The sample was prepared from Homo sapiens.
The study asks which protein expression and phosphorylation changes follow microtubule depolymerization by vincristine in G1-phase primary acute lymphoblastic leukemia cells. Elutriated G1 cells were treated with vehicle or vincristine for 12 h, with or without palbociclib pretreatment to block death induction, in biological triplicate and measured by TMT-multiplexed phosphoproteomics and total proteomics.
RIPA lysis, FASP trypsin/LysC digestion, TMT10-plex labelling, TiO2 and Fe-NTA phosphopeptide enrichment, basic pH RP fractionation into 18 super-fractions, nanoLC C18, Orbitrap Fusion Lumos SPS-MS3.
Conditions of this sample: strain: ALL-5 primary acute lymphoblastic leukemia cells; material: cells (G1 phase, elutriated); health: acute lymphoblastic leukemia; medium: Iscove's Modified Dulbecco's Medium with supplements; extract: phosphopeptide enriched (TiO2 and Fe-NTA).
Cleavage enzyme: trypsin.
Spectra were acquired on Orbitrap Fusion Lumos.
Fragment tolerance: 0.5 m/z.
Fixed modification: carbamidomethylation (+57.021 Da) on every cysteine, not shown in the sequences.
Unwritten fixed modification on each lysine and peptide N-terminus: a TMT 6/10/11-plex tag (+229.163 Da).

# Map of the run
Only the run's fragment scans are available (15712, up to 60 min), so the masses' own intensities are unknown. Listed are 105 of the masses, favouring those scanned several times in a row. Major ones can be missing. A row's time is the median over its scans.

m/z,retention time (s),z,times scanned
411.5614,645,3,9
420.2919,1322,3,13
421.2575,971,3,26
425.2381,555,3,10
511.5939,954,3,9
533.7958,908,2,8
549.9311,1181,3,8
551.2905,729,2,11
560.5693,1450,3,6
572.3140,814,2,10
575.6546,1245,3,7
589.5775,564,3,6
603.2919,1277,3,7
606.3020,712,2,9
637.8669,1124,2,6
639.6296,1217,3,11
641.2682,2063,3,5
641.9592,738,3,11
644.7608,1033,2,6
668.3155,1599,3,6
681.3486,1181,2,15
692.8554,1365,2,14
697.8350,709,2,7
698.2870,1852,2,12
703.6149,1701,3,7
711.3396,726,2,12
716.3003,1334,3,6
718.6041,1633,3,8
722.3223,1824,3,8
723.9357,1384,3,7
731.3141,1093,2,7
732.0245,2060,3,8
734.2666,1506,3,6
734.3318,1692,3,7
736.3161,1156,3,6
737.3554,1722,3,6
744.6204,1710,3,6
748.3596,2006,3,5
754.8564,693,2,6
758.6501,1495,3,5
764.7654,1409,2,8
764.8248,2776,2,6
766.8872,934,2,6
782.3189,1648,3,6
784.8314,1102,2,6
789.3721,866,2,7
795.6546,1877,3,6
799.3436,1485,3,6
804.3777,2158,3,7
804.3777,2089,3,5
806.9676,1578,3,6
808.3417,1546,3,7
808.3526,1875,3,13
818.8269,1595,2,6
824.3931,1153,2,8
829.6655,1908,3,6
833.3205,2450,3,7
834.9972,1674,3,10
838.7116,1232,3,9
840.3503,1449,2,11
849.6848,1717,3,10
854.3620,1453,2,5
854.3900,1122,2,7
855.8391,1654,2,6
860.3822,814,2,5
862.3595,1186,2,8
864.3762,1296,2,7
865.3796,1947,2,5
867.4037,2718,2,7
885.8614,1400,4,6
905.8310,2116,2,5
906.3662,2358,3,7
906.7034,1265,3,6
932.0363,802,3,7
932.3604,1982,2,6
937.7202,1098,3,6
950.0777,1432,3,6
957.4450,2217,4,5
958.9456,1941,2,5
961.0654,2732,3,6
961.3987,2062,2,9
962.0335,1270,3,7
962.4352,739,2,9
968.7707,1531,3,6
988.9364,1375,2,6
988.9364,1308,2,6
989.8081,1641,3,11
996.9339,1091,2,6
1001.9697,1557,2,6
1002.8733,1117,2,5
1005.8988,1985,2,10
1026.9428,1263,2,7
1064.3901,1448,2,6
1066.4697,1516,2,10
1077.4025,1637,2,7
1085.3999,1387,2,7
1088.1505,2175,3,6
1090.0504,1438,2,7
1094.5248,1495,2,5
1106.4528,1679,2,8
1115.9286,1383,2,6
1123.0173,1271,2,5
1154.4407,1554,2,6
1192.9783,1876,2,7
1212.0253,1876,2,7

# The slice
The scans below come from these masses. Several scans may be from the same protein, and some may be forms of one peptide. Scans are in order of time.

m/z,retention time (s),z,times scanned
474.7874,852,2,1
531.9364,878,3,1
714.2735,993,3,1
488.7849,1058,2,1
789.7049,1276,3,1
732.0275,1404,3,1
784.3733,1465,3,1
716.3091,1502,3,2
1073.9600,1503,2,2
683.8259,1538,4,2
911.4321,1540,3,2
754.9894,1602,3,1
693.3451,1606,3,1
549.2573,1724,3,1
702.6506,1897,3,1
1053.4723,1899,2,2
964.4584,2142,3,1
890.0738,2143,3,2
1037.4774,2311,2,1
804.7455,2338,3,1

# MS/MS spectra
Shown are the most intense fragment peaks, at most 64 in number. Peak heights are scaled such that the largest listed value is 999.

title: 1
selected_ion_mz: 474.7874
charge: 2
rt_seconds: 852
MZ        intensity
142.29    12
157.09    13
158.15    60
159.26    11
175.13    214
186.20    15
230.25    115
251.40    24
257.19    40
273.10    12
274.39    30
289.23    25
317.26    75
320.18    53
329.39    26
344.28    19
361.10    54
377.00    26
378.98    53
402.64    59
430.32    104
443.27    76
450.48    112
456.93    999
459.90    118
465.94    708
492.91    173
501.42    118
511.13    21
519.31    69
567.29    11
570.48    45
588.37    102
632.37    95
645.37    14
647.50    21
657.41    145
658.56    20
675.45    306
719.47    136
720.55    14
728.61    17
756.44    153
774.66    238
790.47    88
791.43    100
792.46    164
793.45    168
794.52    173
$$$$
Assigned peaks:
y1 +R: 175.13
y2 +V: 274.39
y3 +S: 361.10
y5 +AS: 519.31
y6 +I: 632.37
b1 +S: 317.26
b2 +I: 430.32
b3 +A: 501.42
b4 +S: 588.37
b5 +S: 675.45
y1-H2O: 157.09
y1-NH3: 158.15
y2-NH3: 257.19
b4-H2O: 570.48
b5-H2O: 657.41
b6-H2O: 756.44
a1: 289.23
a5: 647.50
prec-H2O++: 465.94
b5-H2O 13C: 658.56
Possible peptides:
1. SIASSVR: near certain
From: Protein KRI1 homolog (KRI1, Q8N9T8)

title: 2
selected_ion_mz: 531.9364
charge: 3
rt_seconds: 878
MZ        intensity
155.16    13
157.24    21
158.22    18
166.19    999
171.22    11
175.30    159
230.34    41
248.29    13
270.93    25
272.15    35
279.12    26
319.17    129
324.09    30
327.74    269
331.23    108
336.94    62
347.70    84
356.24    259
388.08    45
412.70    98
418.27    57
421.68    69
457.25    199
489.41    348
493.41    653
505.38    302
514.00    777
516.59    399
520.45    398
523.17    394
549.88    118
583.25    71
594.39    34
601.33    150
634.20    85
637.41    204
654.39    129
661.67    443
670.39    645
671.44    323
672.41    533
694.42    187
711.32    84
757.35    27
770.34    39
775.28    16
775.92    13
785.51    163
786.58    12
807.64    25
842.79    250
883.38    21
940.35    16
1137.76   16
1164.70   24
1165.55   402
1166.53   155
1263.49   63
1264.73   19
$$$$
Assigned peaks:
y1 +R: 175.30
y4++ +PER: 279.12
y5 +P: 654.39
y5++: 327.74
y6 +G: 711.32
y6++: 356.24
y7++ +L: 412.70
y10++ +SGA: 520.45
b2 +TG: 388.08
b6: 770.34
b7 +L: 883.38
b8 +G: 940.35
y5-NH3: 637.41
y6-NH3: 694.42
b3-H3PO4: 457.25
b5-H3PO4: 601.33
b6-H3PO4: 672.41
b6-H3PO4++: 336.94
b7-H3PO4: 785.51
b8-H3PO4++: 421.68
b12-H3PO4++: 661.67
y2++ or b1++: 166.19
y2 or b1: 331.23
b11-H3PO4 or y12-H3PO4: 1165.55
b7-H3PO4 13C: 786.58
Possible peptides:
1. TGS(+79.97)SGALGPPERR: very likely
2. TGSS(+79.97)GALGPPERR: long shot
From: Protein phosphatase 1 regulatory subunit 12C (PPP1R12C, Q9BZL4)

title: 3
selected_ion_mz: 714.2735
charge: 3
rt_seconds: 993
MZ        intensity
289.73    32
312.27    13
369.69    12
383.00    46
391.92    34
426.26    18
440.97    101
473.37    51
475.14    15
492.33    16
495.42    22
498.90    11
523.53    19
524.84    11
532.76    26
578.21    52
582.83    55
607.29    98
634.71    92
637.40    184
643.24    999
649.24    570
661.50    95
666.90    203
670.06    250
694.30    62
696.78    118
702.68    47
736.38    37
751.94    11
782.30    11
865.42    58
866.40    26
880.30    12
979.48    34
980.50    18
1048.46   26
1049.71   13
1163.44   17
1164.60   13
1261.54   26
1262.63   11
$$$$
Assigned peaks:
y3 +NHR: 426.26
y5 +TS(+79.97): 694.30
y7 +GE: 880.30
y7++: 440.97
b2 +YV: 492.33
b3 +D: 607.29
b4 +E: 736.38
b5 +E: 865.42
b6 +N: 979.48
b8 +S(+79.97)D: 1261.54
y4-H3PO4: 495.42
y7-H3PO4: 782.30
y7-H3PO4++: 391.92
y9-H3PO4++: 532.76
b7-H3PO4: 1048.46
b8-H3PO4: 1163.44
b6 13C: 980.50
b8-H3PO4 13C: 1164.60
b8 13C: 1262.63
Possible peptides:
1. YVDEENS(+79.97)DGETS(+79.97)NHR: likely
2. YVDEENS(+79.97)DGET(+79.97)SNHR: long shot
From: Protein KRI1 homolog (KRI1, Q8N9T8)

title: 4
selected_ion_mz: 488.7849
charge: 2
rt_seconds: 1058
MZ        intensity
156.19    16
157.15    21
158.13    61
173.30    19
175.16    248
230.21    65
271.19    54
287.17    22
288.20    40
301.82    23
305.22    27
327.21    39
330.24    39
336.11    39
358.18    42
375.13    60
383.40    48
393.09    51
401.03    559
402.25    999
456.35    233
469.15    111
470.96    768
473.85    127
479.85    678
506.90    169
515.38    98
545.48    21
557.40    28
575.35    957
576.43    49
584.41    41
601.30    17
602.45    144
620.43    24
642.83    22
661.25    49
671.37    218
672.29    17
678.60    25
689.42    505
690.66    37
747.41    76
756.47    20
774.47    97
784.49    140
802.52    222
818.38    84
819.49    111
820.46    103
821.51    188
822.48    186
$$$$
Assigned peaks:
y1 +R: 175.16
y2 +I: 288.20
y3 +S: 375.13
y5 +LS: 575.35
b1 +G: 287.17
b2 +D: 402.25
b3 +L: 515.38
b4 +S: 602.45
b5 +S: 689.42
b6 +I: 802.52
y1-H2O: 157.15
y1-NH3: 158.13
y2-NH3: 271.19
y3-NH3: 358.18
y5-H2O: 557.40
b4-H2O: 584.41
b5-H2O: 671.37
b6-H2O: 784.49
a6: 774.47
prec-H2O++: 479.85
y5 13C: 576.43
b5-H2O 13C: 672.29
Possible peptides:
1. GDLSSIR: near certain
From: Fatty acid synthase (FASN, P49327)

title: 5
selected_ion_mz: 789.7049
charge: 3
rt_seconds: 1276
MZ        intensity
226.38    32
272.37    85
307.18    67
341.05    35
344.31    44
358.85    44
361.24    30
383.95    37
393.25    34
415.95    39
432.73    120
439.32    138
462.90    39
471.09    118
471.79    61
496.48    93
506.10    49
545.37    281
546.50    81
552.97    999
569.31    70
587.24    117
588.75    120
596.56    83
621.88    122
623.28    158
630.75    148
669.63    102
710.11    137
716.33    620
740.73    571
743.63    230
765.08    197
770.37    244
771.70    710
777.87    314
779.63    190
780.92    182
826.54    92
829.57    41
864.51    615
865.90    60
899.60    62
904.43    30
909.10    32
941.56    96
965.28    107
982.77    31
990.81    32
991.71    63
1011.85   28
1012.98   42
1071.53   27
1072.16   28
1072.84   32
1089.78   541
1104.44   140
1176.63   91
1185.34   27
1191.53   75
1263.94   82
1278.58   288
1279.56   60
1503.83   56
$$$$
Assigned peaks:
y2 +PR: 272.37
y3 +S(+79.97): 439.32
y5 +AL: 623.28
y6 +S: 710.11
y8 +PG: 864.51
y8++: 432.73
y10 +PQ: 1089.78
y10++: 545.37
y11 +S: 1176.63
y11++: 588.75
y14++ +QYS: 777.87
y15++ +P: 826.54
b1 +N: 344.31
b3 +PQ: 569.31
b4 +M(+15.99): 716.33
b6 +PQ: 941.56
b7 +Y: 1104.44
b7++: 552.97
b8 +S: 1191.53
b8++: 596.56
b9 +S: 1278.58
b11 +PQ: 1503.83
b13++ +PG: 829.57
b16++ +SAL: 965.28
y3-H3PO4: 341.05
y8-H3PO4++: 383.95
y10-H3PO4: 991.71
y10-H2O: 1071.53
b9-H2O++: 630.75
b11-H2O++: 743.63
y10-H3PO4++ or y9++: 496.48
b9 13C: 1279.56
Possible peptides:
1. NPQM(+15.99)PQYSSPQPGSALS(+79.97)PR: near certain
From: AT-rich interactive domain-containing protein 1A (ARID1A, O14497)

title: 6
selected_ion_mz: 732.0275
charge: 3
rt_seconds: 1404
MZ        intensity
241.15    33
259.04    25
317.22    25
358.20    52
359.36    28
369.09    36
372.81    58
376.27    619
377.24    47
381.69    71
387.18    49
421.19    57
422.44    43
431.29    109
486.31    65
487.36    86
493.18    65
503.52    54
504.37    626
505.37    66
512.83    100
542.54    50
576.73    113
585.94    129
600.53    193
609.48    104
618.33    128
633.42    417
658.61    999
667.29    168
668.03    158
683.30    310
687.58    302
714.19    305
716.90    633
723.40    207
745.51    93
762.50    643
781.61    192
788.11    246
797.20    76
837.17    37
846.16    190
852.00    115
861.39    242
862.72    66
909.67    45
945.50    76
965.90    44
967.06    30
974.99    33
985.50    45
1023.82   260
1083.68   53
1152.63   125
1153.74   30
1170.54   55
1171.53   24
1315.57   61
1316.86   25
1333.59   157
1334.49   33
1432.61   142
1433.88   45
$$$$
Assigned peaks:
y1 +K: 376.27
y2 +Q: 504.37
y3 +E: 633.42
y3++: 317.22
y4 +E: 762.50
y4++: 381.69
y5 +V: 861.39
y5++: 431.29
y6++ +Y: 512.83
y12++: 862.72
b3 +LQE: 600.53
b7: 1083.68
b7++: 542.54
b8 +S: 1170.54
b8++: 585.94
b9 +Y: 1333.59
b9++: 667.29
b10 +V: 1432.61
b10++: 716.90
b11++ +E: 781.61
b12++ +E: 846.16
y1-H2O: 358.20
y2-H2O: 486.31
y2-NH3: 487.36
y4-NH3: 745.51
b4-H2O: 683.30
b7-H3PO4: 985.50
b7-H3PO4++: 493.18
b8-H2O: 1152.63
b8-H2O++: 576.73
b9-H2O: 1315.57
b9-H3PO4++: 618.33
b9-H2O++: 658.61
b10-H3PO4++: 668.03
b12-H3PO4++: 797.20
y1 13C: 377.24
y2 13C: 505.37
b8-H2O 13C: 1153.74
b8 13C: 1171.53
b9 13C: 1334.49
Possible peptides:
1. LQETSS(+79.97)QSYVEEQK: toss-up
2. LQETS(+79.97)SQSYVEEQK: toss-up
From: Protein KRI1 homolog (KRI1, Q8N9T8)

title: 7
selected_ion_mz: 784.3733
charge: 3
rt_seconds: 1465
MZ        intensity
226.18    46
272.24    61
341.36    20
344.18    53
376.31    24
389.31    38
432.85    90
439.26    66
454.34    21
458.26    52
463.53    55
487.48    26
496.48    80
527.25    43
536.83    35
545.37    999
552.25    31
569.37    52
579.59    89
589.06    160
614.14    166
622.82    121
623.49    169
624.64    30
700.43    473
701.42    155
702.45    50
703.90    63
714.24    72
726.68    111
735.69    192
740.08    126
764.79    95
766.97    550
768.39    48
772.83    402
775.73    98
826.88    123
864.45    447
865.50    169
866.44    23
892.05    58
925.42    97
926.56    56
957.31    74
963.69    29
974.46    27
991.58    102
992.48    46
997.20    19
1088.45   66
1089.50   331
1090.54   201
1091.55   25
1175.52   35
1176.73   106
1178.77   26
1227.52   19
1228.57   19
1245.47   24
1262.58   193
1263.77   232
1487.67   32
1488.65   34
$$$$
Compared with scan 5, the neutral mass is about 15.99 Da lighter. The peaks in common include that scan's y2, y3, y8, y8++, y10, y10++, y11 and y11++. Shifted by that mass: scan 5's b4 to 700.43, b6 to 925.42, b7 to 1088.45, b8 to 1175.52, b9 to 1262.58.
Assigned peaks:
y2 +PR: 272.24
y3 +S(+79.97): 439.26
y4 +L: 552.25
y7 +GSA: 766.97
y8 +P: 864.45
y8++: 432.85
y10 +PQ: 1089.50
y10++: 545.37
y11 +S: 1176.73
y11++: 589.06
y12 +S: 1263.77
b1 +N: 344.18
b3 +PQ: 569.37
b4 +M: 700.43
b6 +PQ: 925.42
b7 +Y: 1088.45
b8 +S: 1175.52
b9 +S: 1262.58
b11 +PQ: 1487.67
b16++: 957.31
y3-H3PO4: 341.36
y4-H3PO4: 454.34
y9-H2O: 974.46
y10-H3PO4++: 496.48
b9-H2O++: 622.82
b11-H2O++: 735.69
b17-H3PO4++ or y10-H3PO4: 991.58
b4 13C: 701.42
y8 13C: 865.50
b6 13C: 926.56
y10 13C: 1090.54
b11 13C: 1488.65
Possible peptides:
1. NPQMPQYSSPQPGSALS(+79.97)PR: near certain
From: AT-rich interactive domain-containing protein 1A (ARID1A, O14497)

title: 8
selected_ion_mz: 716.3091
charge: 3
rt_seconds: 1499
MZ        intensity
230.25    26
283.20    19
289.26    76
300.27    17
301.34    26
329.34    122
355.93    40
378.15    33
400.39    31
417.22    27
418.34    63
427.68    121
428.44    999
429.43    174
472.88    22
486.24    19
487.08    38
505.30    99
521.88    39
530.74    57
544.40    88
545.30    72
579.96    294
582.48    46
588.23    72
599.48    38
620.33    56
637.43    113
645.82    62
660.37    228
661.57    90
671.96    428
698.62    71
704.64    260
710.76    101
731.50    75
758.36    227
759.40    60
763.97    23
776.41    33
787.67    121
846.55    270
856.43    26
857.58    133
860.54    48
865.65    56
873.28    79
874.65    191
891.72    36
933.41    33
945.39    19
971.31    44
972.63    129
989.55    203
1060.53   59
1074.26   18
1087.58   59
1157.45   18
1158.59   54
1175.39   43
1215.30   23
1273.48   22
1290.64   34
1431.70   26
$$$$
Assigned peaks:
y2 +NR: 289.26
y3 +E: 418.34
y4 +S: 505.30
y5 +D: 620.33
y8 +DSS(+79.97): 989.55
y9 +A: 1060.53
y9++: 530.74
y10 +D: 1175.39
y10++: 588.23
y11 +D: 1290.64
y11++: 645.82
y15++: 860.54
b1 +V: 329.34
b2 +V: 428.44
b4 +PG: 582.48
b6 +QF: 857.58
b7 +D: 972.63
b8 +D: 1087.58
b8++: 544.40
b10++ +AD: 637.43
b14++: 865.65
y7-H3PO4: 776.41
y9-H2O++: 521.88
y11-NH3: 1273.48
b11-H2O++: 671.96
a1: 301.34
b9++ or y10-NH3++: 579.96
b2 13C: 429.43
Possible peptides:
1. VVPGQFDDADSS(+79.97)DSENR: toss-up
2. VVPGQFDDADS(+79.97)SDSENR: toss-up
From: Serine/threonine-protein kinase RIO1 (RIOK1, Q9BRS2)

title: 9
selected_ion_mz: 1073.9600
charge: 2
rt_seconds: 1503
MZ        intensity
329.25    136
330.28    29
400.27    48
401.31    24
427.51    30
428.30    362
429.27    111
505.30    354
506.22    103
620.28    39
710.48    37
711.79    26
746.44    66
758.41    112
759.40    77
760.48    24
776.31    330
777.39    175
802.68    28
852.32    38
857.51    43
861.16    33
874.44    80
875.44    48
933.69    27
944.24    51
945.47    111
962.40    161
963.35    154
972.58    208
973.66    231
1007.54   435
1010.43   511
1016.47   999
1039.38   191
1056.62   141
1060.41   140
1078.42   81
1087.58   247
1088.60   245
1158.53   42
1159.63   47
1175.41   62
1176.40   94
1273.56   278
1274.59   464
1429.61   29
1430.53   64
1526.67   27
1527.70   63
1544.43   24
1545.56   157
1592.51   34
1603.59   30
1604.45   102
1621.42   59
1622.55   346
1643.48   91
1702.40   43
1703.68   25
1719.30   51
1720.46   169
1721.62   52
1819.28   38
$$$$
Assigned peaks:
y4: 505.30
y5 +D: 620.28
y7 +S(+79.97)S: 874.44
y9 +AD: 1060.41
y10 +D: 1175.41
y14: 1622.55
b1 +V: 329.25
b2 +V: 428.30
b5 +PGQ: 710.48
b6 +F: 857.51
b7 +D: 972.58
b8 +D: 1087.58
b9 +A: 1158.53
b10 +D: 1273.56
b12 +S(+79.97)S: 1527.70
y7-H3PO4: 776.31
y9-H3PO4: 962.40
b12-H3PO4: 1429.61
b2 13C: 429.27
y4 13C: 506.22
y7-H3PO4 13C: 777.39
y7 13C: 875.44
Possible peptides:
1. VVPGQFDDADS(+79.97)SDSENR: toss-up
2. VVPGQFDDADSS(+79.97)DSENR: toss-up
From: Serine/threonine-protein kinase RIO1 (RIOK1, Q9BRS2)

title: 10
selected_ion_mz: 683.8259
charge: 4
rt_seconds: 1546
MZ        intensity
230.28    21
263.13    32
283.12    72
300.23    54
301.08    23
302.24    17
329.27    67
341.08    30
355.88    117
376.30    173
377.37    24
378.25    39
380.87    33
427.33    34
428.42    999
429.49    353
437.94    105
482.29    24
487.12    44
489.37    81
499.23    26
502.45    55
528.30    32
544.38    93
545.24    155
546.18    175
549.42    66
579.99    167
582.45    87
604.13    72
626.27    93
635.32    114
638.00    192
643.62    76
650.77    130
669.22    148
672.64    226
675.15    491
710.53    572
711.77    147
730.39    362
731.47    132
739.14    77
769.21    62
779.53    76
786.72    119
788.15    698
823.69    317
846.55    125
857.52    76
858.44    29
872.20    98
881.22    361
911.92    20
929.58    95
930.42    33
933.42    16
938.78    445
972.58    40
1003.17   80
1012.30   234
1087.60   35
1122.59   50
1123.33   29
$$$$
Assigned peaks:
y1 +K: 376.30
y2 +L: 489.37
y4++ +RD: 380.87
y5++ +N: 437.94
y6++ +E: 502.45
y7++ +S: 546.18
y10++ +SS(+79.97)D: 730.39
y11++ +D: 788.15
y12++ +A: 823.69
y14++ +DD: 938.78
y14+++: 626.27
y15++ +F: 1012.30
y15+++: 675.15
b1 +V: 329.27
b2 +V: 428.42
b4 +PG: 582.45
b5 +Q: 710.53
b5++: 355.88
b7 +FD: 972.58
b8 +D: 1087.60
b8++: 544.38
b9++ +A: 579.99
b18++: 1122.59
y11-H3PO4++: 739.14
y13++ or b15-H3PO4++: 881.22
y1 13C: 377.37
b2 13C: 429.49
Possible peptides:
1. VVPGQFDDADSS(+79.97)DSENRDLK: toss-up
2. VVPGQFDDADSSDS(+79.97)ENRDLK: long shot
3. VVPGQFDDADS(+79.97)SDSENRDLK: long shot
From: Serine/threonine-protein kinase RIO1 (RIOK1, Q9BRS2)

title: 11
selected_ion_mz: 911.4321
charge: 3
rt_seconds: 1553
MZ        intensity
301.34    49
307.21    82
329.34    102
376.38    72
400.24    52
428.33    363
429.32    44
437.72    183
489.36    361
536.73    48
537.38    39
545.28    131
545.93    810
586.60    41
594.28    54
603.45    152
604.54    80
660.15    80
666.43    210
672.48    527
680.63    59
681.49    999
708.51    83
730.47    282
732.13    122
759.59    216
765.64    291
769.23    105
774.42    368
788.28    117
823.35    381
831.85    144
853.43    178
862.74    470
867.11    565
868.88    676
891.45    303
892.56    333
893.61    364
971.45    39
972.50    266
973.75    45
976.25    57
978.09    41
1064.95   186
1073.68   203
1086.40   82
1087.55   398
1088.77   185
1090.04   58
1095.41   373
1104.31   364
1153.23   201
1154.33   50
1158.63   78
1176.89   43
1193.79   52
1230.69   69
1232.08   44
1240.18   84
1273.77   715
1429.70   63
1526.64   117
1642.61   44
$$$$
Assigned peaks:
y1 +K: 376.38
y2 +L: 489.36
y5++ +NRD: 437.72
y7++ +SE: 545.93
y8++ +D: 603.45
y10++ +SS(+79.97): 730.47
y11++ +D: 788.28
y12++ +A: 823.35
y18++: 1153.23
y18+++: 769.23
b1 +V: 329.34
b2 +V: 428.33
b7: 972.50
b8 +D: 1087.55
b9 +A: 1158.63
b10 +D: 1273.77
b13 +SS(+79.97)D: 1642.61
b17++: 1064.95
y12-H3PO4++: 774.42
y13-H3PO4++: 831.85
b12-H3PO4: 1429.70
b16-H2O++: 978.09
b18-H3PO4++: 1073.68
a1: 301.34
a2: 400.24
y17++ or y18-H3PO4++: 1104.31
b2 13C: 429.32
Possible peptides:
1. VVPGQFDDADSS(+79.97)DSENRDLK: toss-up
2. VVPGQFDDADS(+79.97)SDSENRDLK: toss-up
3. VVPGQFDDADSSDS(+79.97)ENRDLK: long shot
From: Serine/threonine-protein kinase RIO1 (RIOK1, Q9BRS2)

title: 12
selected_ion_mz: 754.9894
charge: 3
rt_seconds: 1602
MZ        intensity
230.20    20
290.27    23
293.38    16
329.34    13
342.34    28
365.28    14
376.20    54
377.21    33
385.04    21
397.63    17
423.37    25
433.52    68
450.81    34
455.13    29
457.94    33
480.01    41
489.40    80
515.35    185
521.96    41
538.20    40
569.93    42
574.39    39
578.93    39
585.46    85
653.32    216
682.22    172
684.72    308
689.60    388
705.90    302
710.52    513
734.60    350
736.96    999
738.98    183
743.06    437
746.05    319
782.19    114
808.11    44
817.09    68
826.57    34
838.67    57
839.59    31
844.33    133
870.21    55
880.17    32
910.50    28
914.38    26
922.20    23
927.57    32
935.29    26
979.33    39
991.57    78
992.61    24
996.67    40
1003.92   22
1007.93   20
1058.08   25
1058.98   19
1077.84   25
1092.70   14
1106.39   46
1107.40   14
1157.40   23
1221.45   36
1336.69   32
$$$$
Assigned peaks:
y2 +DR: 290.27
y4 +PQ: 515.35
y5 +S(+79.97): 682.22
y7 +TS: 870.21
y9++ +DG: 521.96
y10 +D: 1157.40
y12++ +FD: 710.52
b3 +LNQ: 585.46
b4 +V: 684.72
b5 +C: 844.33
b6 +F: 991.57
b7 +D: 1106.39
b8 +D: 1221.45
b9 +D: 1336.69
b11-H2O++: 738.98
b12-H2O++ or y13-NH3++: 782.19
b6 13C: 992.61
b7 13C: 1107.40
Possible peptides:
1. LNQVCFDDDGTSS(+79.97)PQDR: very likely
2. LNQVCFDDDGTS(+79.97)SPQDR: long shot
3. LNQVCFDDDGT(+79.97)SSPQDR: long shot
From: Nuclear pore complex protein Nup93 (NUP93, Q8N1F7)

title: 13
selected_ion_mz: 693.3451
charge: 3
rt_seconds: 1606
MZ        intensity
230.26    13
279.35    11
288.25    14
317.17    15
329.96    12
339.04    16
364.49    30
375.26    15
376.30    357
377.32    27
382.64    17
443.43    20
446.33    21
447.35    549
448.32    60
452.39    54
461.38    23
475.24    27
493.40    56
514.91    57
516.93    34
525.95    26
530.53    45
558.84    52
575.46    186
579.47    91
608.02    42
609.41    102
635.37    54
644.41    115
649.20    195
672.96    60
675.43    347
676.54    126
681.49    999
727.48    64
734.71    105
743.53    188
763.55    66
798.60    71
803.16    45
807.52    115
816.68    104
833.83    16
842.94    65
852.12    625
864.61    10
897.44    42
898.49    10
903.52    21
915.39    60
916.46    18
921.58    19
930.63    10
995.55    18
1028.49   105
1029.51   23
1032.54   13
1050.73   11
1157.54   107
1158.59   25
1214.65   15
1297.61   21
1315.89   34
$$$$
Assigned peaks:
y1 +K: 376.30
y2 +A: 447.35
y3 +Q: 575.46
y5 +ST: 763.55
y7 +GT: 921.58
y7++: 461.38
y8++ +E: 525.95
y10++ +WL: 675.43
b3 +SAS: 475.24
b6 +S(+79.97)SW: 915.39
b7 +L: 1028.49
b7++: 514.91
b8 +E: 1157.54
b8++: 579.47
b9 +G: 1214.65
b9++: 608.02
b13++: 816.68
b14++ +A: 852.12
y7-H2O: 903.52
y7-H2O++: 452.39
y8-H2O++: 516.93
b6-H2O: 897.44
b8-H3PO4++: 530.53
b9-H3PO4++: 558.84
b10-H2O: 1297.61
b10-H3PO4++: 609.41
b10-H2O++: 649.20
b12-H2O++: 743.53
b13-H2O++: 807.52
b14-H3PO4++: 803.16
b14-H2O++: 842.94
y1 13C: 377.32
y2 13C: 448.32
b6-H2O 13C: 898.49
b6 13C: 916.46
b7 13C: 1029.51
b8 13C: 1158.59
Possible peptides:
1. SASS(+79.97)SWLEGTSTQAK: likely
2. SASSS(+79.97)WLEGTSTQAK: long shot
3. SAS(+79.97)SSWLEGTSTQAK: long shot
From: Protein phosphatase 1 regulatory subunit 12C (PPP1R12C, Q9BZL4)

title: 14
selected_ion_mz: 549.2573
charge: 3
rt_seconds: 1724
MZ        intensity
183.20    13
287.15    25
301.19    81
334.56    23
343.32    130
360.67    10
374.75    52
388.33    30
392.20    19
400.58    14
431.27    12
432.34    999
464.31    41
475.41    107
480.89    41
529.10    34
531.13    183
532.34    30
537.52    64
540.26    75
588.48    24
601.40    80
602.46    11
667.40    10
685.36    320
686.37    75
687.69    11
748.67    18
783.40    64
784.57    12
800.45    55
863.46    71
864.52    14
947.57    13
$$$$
Assigned peaks:
y5++: 287.15
y7 +PL: 783.40
b2 +SF: 464.31
b3 +H: 601.40
b4++ +F: 374.75
b5 +D: 863.46
b5++: 432.34
b6++ +P: 480.89
b7++ +L: 537.52
y4-H3PO4: 388.33
y5-H3PO4: 475.41
y6-H3PO4: 588.48
y7-H3PO4: 685.36
y7-H3PO4++: 343.32
y8-H3PO4: 800.45
y9-H3PO4: 947.57
y3-H3PO4 or b3++: 301.19
b3 13C: 602.46
y7 13C: 784.57
b5 13C: 864.52
Possible peptides:
1. SFHFDPLSSGS(+79.97)R: toss-up
2. SFHFDPLSS(+79.97)GSR: long shot
3. SFHFDPLS(+79.97)SGSR: long shot
From: Palmitoyltransferase ZDHHC5 (ZDHHC5, Q9C0B5)

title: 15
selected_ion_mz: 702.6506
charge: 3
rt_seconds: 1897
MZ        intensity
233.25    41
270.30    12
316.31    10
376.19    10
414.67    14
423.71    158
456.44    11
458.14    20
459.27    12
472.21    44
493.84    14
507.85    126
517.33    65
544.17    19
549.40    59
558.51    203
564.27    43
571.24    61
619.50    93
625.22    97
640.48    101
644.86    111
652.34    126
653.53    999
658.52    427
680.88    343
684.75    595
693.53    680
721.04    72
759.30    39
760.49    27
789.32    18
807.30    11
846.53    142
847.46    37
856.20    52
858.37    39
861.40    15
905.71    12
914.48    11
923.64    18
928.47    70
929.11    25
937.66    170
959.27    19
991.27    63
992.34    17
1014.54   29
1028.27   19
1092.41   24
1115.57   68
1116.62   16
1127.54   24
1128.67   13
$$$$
Assigned peaks:
y2 +VD: 233.25
y5 +PM(+15.99)Y: 640.48
y8 +PSS(+79.97): 991.27
y9 +T: 1092.41
b3 +ILD: 571.24
b5 +QM(+15.99): 846.53
b5++: 423.71
b7 +PA: 1014.54
b7++: 507.85
b8 +T: 1115.57
b8++: 558.51
b13++: 856.20
b14++ +Y: 937.66
y13-H2O++: 759.30
b8-H2O++: 549.40
b11-H3PO4++: 684.75
b14-H2O++: 928.47
b5 13C: 847.46
y8 13C: 992.34
b8 13C: 1116.62
Possible peptides:
1. ILDQM(+15.99)PATPSS(+79.97)PM(+15.99)YVD: likely
2. ILDQM(+15.99)PATPSSPM(+15.99)Y(+79.97)VD: long shot
From: Dual specificity mitogen-activated protein kinase kinase 4 (MAP2K4, P45985)

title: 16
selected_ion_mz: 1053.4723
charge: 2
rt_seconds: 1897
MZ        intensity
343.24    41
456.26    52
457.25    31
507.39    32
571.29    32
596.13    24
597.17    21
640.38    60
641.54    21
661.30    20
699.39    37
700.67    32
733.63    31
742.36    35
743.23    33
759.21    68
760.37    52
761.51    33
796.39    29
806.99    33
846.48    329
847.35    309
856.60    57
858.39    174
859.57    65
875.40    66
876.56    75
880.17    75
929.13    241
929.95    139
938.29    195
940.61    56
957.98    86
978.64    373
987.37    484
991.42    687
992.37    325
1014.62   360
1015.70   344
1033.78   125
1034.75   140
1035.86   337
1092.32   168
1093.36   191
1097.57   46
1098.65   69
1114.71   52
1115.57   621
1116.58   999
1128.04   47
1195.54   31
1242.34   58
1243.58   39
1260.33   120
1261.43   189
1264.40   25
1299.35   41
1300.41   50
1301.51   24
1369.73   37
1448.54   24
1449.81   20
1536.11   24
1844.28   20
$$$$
Assigned peaks:
y5: 640.38
y8 +PSS(+79.97): 991.42
y9 +T: 1092.32
y11 +PA: 1260.33
b1 +I: 343.24
b2 +L: 456.26
b3 +D: 571.29
b4 +Q: 699.39
b5 +M(+15.99): 846.48
b7 +PA: 1014.62
b8 +T: 1115.57
y7-H3PO4: 796.39
y11-H2O: 1242.34
b8-H2O: 1097.57
b8-NH3: 1098.65
b9-NH3: 1195.54
b11-H2O: 1448.54
b11-NH3: 1449.81
y5 13C: 641.54
y8 13C: 992.37
Possible peptides:
1. ILDQM(+15.99)PATPSS(+79.97)PM(+15.99)YVD: likely
2. ILDQM(+15.99)PATPS(+79.97)SPM(+15.99)YVD: long shot
From: Dual specificity mitogen-activated protein kinase kinase 4 (MAP2K4, P45985)

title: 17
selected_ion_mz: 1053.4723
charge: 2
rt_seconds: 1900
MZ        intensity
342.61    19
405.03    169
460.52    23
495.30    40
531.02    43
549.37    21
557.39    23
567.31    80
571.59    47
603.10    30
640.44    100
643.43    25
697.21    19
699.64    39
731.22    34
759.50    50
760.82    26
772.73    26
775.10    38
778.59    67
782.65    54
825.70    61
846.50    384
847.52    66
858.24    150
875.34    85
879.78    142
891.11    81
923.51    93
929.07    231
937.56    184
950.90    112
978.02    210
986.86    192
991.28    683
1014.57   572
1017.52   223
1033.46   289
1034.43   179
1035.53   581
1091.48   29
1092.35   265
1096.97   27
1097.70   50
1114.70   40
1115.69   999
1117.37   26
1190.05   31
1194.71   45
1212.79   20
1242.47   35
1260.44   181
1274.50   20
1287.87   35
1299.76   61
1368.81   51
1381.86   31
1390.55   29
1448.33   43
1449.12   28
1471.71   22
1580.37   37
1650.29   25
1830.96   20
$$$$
Assigned peaks:
y5: 640.44
y8 +PSS(+79.97): 991.28
y9 +T: 1092.35
y11 +PA: 1260.44
b3 +ILD: 571.59
b4 +Q: 699.64
b5 +M(+15.99): 846.50
b7 +PA: 1014.57
b8 +T: 1115.69
b9 +P: 1212.79
b10 +S: 1299.76
y11-H2O: 1242.47
b8-H2O: 1097.70
b9-H2O: 1194.71
b11-H3PO4: 1368.81
b5 13C: 847.52
Possible peptides:
1. ILDQM(+15.99)PATPSS(+79.97)PM(+15.99)YVD: very likely
From: Dual specificity mitogen-activated protein kinase kinase 4 (MAP2K4, P45985)

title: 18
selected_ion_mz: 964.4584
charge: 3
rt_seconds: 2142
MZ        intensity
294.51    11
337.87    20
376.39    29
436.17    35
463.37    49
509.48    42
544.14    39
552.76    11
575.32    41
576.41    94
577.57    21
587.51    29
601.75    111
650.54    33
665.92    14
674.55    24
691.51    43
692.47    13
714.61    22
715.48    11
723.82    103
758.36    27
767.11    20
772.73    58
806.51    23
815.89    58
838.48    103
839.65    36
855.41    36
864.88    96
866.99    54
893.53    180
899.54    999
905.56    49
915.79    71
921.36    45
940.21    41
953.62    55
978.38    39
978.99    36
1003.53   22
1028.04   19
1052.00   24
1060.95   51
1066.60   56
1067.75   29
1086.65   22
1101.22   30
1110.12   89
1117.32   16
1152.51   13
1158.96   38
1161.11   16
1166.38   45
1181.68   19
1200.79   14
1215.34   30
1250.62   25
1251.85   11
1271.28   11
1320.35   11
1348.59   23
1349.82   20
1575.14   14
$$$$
Assigned peaks:
y1 +K: 376.39
y2 +S: 463.37
y3 +I: 576.41
y4 +D: 691.51
y5 +F: 838.48
y6 +D: 953.62
y7 +L: 1066.60
y8 +D: 1181.68
y9 +S(+79.97): 1348.59
y15++: 1060.95
b1 +K: 587.51
b2 +S: 674.55
b2++: 337.87
b5++ +PVF: 509.48
b7++ +S(+79.97)D: 650.54
b16++: 1215.34
b6-H3PO4: 1086.65
b6-H3PO4++: 544.14
b7-H3PO4++: 601.75
b11-H3PO4++: 864.88
b13-H3PO4++: 978.38
b16-H3PO4++: 1166.38
y3 13C: 577.57
y4 13C: 692.47
y5 13C: 839.65
y7 13C: 1067.75
Possible peptides:
1. KSPVFS(+79.97)DEDS(+79.97)DLDFDISK: likely
2. KS(+79.97)PVFSDEDS(+79.97)DLDFDISK: long shot
From: U3 small nucleolar ribonucleoprotein protein MPP10 (MPHOSPH10, O00566)

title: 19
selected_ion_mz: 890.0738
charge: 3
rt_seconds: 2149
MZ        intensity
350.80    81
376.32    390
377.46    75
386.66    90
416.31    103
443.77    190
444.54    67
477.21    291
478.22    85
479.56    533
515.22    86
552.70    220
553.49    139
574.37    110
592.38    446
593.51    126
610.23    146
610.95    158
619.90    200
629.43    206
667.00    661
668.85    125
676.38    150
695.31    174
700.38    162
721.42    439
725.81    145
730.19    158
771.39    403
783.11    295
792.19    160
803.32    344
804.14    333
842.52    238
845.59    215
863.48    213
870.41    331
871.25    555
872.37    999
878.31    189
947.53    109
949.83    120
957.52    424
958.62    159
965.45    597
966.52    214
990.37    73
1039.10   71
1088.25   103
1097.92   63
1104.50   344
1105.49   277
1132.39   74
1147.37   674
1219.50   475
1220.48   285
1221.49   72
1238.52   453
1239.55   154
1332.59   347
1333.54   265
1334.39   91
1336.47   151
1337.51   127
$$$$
Assigned peaks:
y1 +K: 376.32
y2 +T: 477.21
y3 +D: 592.38
y4 +E: 721.42
y6 +DE: 965.45
y9 +GS(+79.97)F: 1336.47
y9++: 668.85
y10++ +I: 725.81
y11++ +D: 783.11
y14++ +DAF: 949.83
b2 +GE: 416.31
b3 +V: 515.22
b4 +N: 629.43
b5 +A: 700.38
b6 +A: 771.39
b8 +DA: 957.52
b9 +F: 1104.50
b10 +D: 1219.50
b10++: 610.23
b11 +I: 1332.59
b11++: 667.00
b12++ +G: 695.31
b17++: 1039.10
b19++ +DT: 1147.37
y3-H2O: 574.37
y6-H2O: 947.53
y9-H3PO4: 1238.52
y9-H3PO4++: 619.90
y10-H3PO4++: 676.38
b13-H3PO4++: 730.19
b14-H3PO4++: 803.32
b17-H3PO4++: 990.37
b19-H3PO4++: 1097.92
y1 13C: 377.46
y2 13C: 478.22
y3 13C: 593.51
b8 13C: 958.62
y6 13C: 966.52
b9 13C: 1105.49
b10 13C: 1220.48
y9-H3PO4 13C: 1239.55
b11 13C: 1333.54
y9 13C: 1337.51
Possible peptides:
1. GEVNAADAFDIGS(+79.97)FDEEDTK: near certain
From: Beta-adrenergic receptor kinase 1 (GRK2, P25098) (or a close relative)

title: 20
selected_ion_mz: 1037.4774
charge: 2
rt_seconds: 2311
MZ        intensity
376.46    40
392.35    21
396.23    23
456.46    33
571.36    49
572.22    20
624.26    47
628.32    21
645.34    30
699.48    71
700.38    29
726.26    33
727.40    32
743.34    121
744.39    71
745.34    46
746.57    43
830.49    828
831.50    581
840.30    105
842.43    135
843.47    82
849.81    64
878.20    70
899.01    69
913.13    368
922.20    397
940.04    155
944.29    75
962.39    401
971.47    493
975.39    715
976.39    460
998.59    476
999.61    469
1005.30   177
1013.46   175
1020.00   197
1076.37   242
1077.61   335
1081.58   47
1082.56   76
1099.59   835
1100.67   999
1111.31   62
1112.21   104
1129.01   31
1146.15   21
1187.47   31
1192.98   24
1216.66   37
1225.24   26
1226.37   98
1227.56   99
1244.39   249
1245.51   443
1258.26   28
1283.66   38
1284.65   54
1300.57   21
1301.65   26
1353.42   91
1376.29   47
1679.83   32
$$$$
Assigned peaks:
y3 +YVD: 396.23
y5 +PM: 624.26
y7 +SS(+79.97): 878.20
y8 +P: 975.39
y9 +T: 1076.37
y11 +PA: 1244.39
b2 +IL: 456.46
b3 +D: 571.36
b4 +Q: 699.48
b5 +M: 830.49
b7 +PA: 998.59
b8 +T: 1099.59
b10 +PS: 1283.66
b8-H2O: 1081.58
b8-NH3: 1082.56
b3 13C: 572.22
b4 13C: 700.38
y8 13C: 976.39
Possible peptides:
1. ILDQMPATPSS(+79.97)PMYVD: very likely
From: Dual specificity mitogen-activated protein kinase kinase 4 (MAP2K4, P45985)

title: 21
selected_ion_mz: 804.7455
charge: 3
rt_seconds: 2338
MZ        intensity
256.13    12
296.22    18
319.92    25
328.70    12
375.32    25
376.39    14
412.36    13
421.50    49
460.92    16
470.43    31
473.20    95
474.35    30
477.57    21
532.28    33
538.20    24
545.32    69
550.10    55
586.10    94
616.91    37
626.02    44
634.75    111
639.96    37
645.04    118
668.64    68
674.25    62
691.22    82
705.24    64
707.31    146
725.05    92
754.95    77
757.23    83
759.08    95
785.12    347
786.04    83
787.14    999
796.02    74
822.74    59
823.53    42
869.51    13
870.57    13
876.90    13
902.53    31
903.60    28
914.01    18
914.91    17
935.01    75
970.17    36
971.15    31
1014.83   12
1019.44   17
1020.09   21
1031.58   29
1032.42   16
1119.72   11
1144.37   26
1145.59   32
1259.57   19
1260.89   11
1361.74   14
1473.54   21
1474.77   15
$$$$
Assigned peaks:
y3 +TVR: 375.32
y5 +GL: 545.32
y6 +E: 674.25
y7 +I: 787.14
y8 +D: 902.53
y9 +E: 1031.58
y10 +L: 1144.37
y11 +D: 1259.57
y13 +LT: 1473.54
b9++: 634.75
b10++ +L: 691.22
b6-H3PO4++: 421.50
b7-H3PO4++: 477.57
b9-H3PO4++: 586.10
b11-H3PO4++: 707.31
y9 13C: 1032.42
Possible peptides:
1. RASLS(+79.97)DLTDLEDIEGLTVR: toss-up
2. RAS(+79.97)LSDLTDLEDIEGLTVR: toss-up
From: E3 ubiquitin-protein ligase rififylin (RFFL, Q8WZ73)

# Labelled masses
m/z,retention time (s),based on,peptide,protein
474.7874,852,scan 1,SIASSVR,KRI1
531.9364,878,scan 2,TGS(+79.97)SGALGPPERR (site uncertain),PPP1R12C
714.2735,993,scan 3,YVDEENS(+79.97)DGETS(+79.97)NHR (site uncertain),KRI1
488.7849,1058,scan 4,GDLSSIR,FASN
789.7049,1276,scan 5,NPQM(+15.99)PQYSSPQPGSALS(+79.97)PR,ARID1A
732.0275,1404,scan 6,LQETSS(+79.97)QSYVEEQK (site uncertain),KRI1
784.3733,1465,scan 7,NPQMPQYSSPQPGSALS(+79.97)PR,ARID1A
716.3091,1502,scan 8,VVPGQFDDADSS(+79.97)DSENR (site uncertain),RIOK1
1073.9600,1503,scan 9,VVPGQFDDADS(+79.97)SDSENR (site uncertain),RIOK1
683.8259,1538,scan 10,VVPGQFDDADSS(+79.97)DSENRDLK (site uncertain),RIOK1
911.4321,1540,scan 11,VVPGQFDDADSS(+79.97)DSENRDLK (site uncertain),RIOK1
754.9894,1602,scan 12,LNQVCFDDDGTSS(+79.97)PQDR (site uncertain),NUP93
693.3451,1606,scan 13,SASS(+79.97)SWLEGTSTQAK (site uncertain),PPP1R12C
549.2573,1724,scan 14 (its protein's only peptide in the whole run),SFHFDPLSSGS(+79.97)R (site uncertain),ZDHHC5 (rests on one peptide)
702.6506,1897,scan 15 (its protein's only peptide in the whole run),ILDQM(+15.99)PATPSS(+79.97)PM(+15.99)YVD (site uncertain),MAP2K4 (rests on one peptide)
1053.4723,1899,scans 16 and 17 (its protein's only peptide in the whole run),ILDQM(+15.99)PATPSS(+79.97)PM(+15.99)YVD,MAP2K4 (rests on one peptide)
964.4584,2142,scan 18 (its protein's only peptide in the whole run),KSPVFS(+79.97)DEDS(+79.97)DLDFDISK (site uncertain),MPHOSPH10 (rests on one peptide)
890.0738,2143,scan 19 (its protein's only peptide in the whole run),GEVNAADAFDIGS(+79.97)FDEEDTK,GRK2 (or a close relative) (rests on one peptide)
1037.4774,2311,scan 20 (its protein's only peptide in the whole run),ILDQMPATPSS(+79.97)PMYVD,MAP2K4 (rests on one peptide)
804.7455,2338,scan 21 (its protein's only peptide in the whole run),RASLS(+79.97)DLTDLEDIEGLTVR (site uncertain),RFFL (rests on one peptide)

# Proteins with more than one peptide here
- Scans 1, 3 and 6: 3 peptides of Protein KRI1 homolog (KRI1, Q8N9T8). These scans cover residues 130-158 and 316-322 of its 703 residues.
- Scans 2 and 13: 2 peptides of Protein phosphatase 1 regulatory subunit 12C (PPP1R12C, Q9BZL4). These scans cover residues 425-437 and 450-464 of its 782 residues.
- Scans 8, 9, 10 and 11: 2 peptides of Serine/threonine-protein kinase RIO1 (RIOK1, Q9BRS2). These scans cover residues 11-30 of its 568 residues.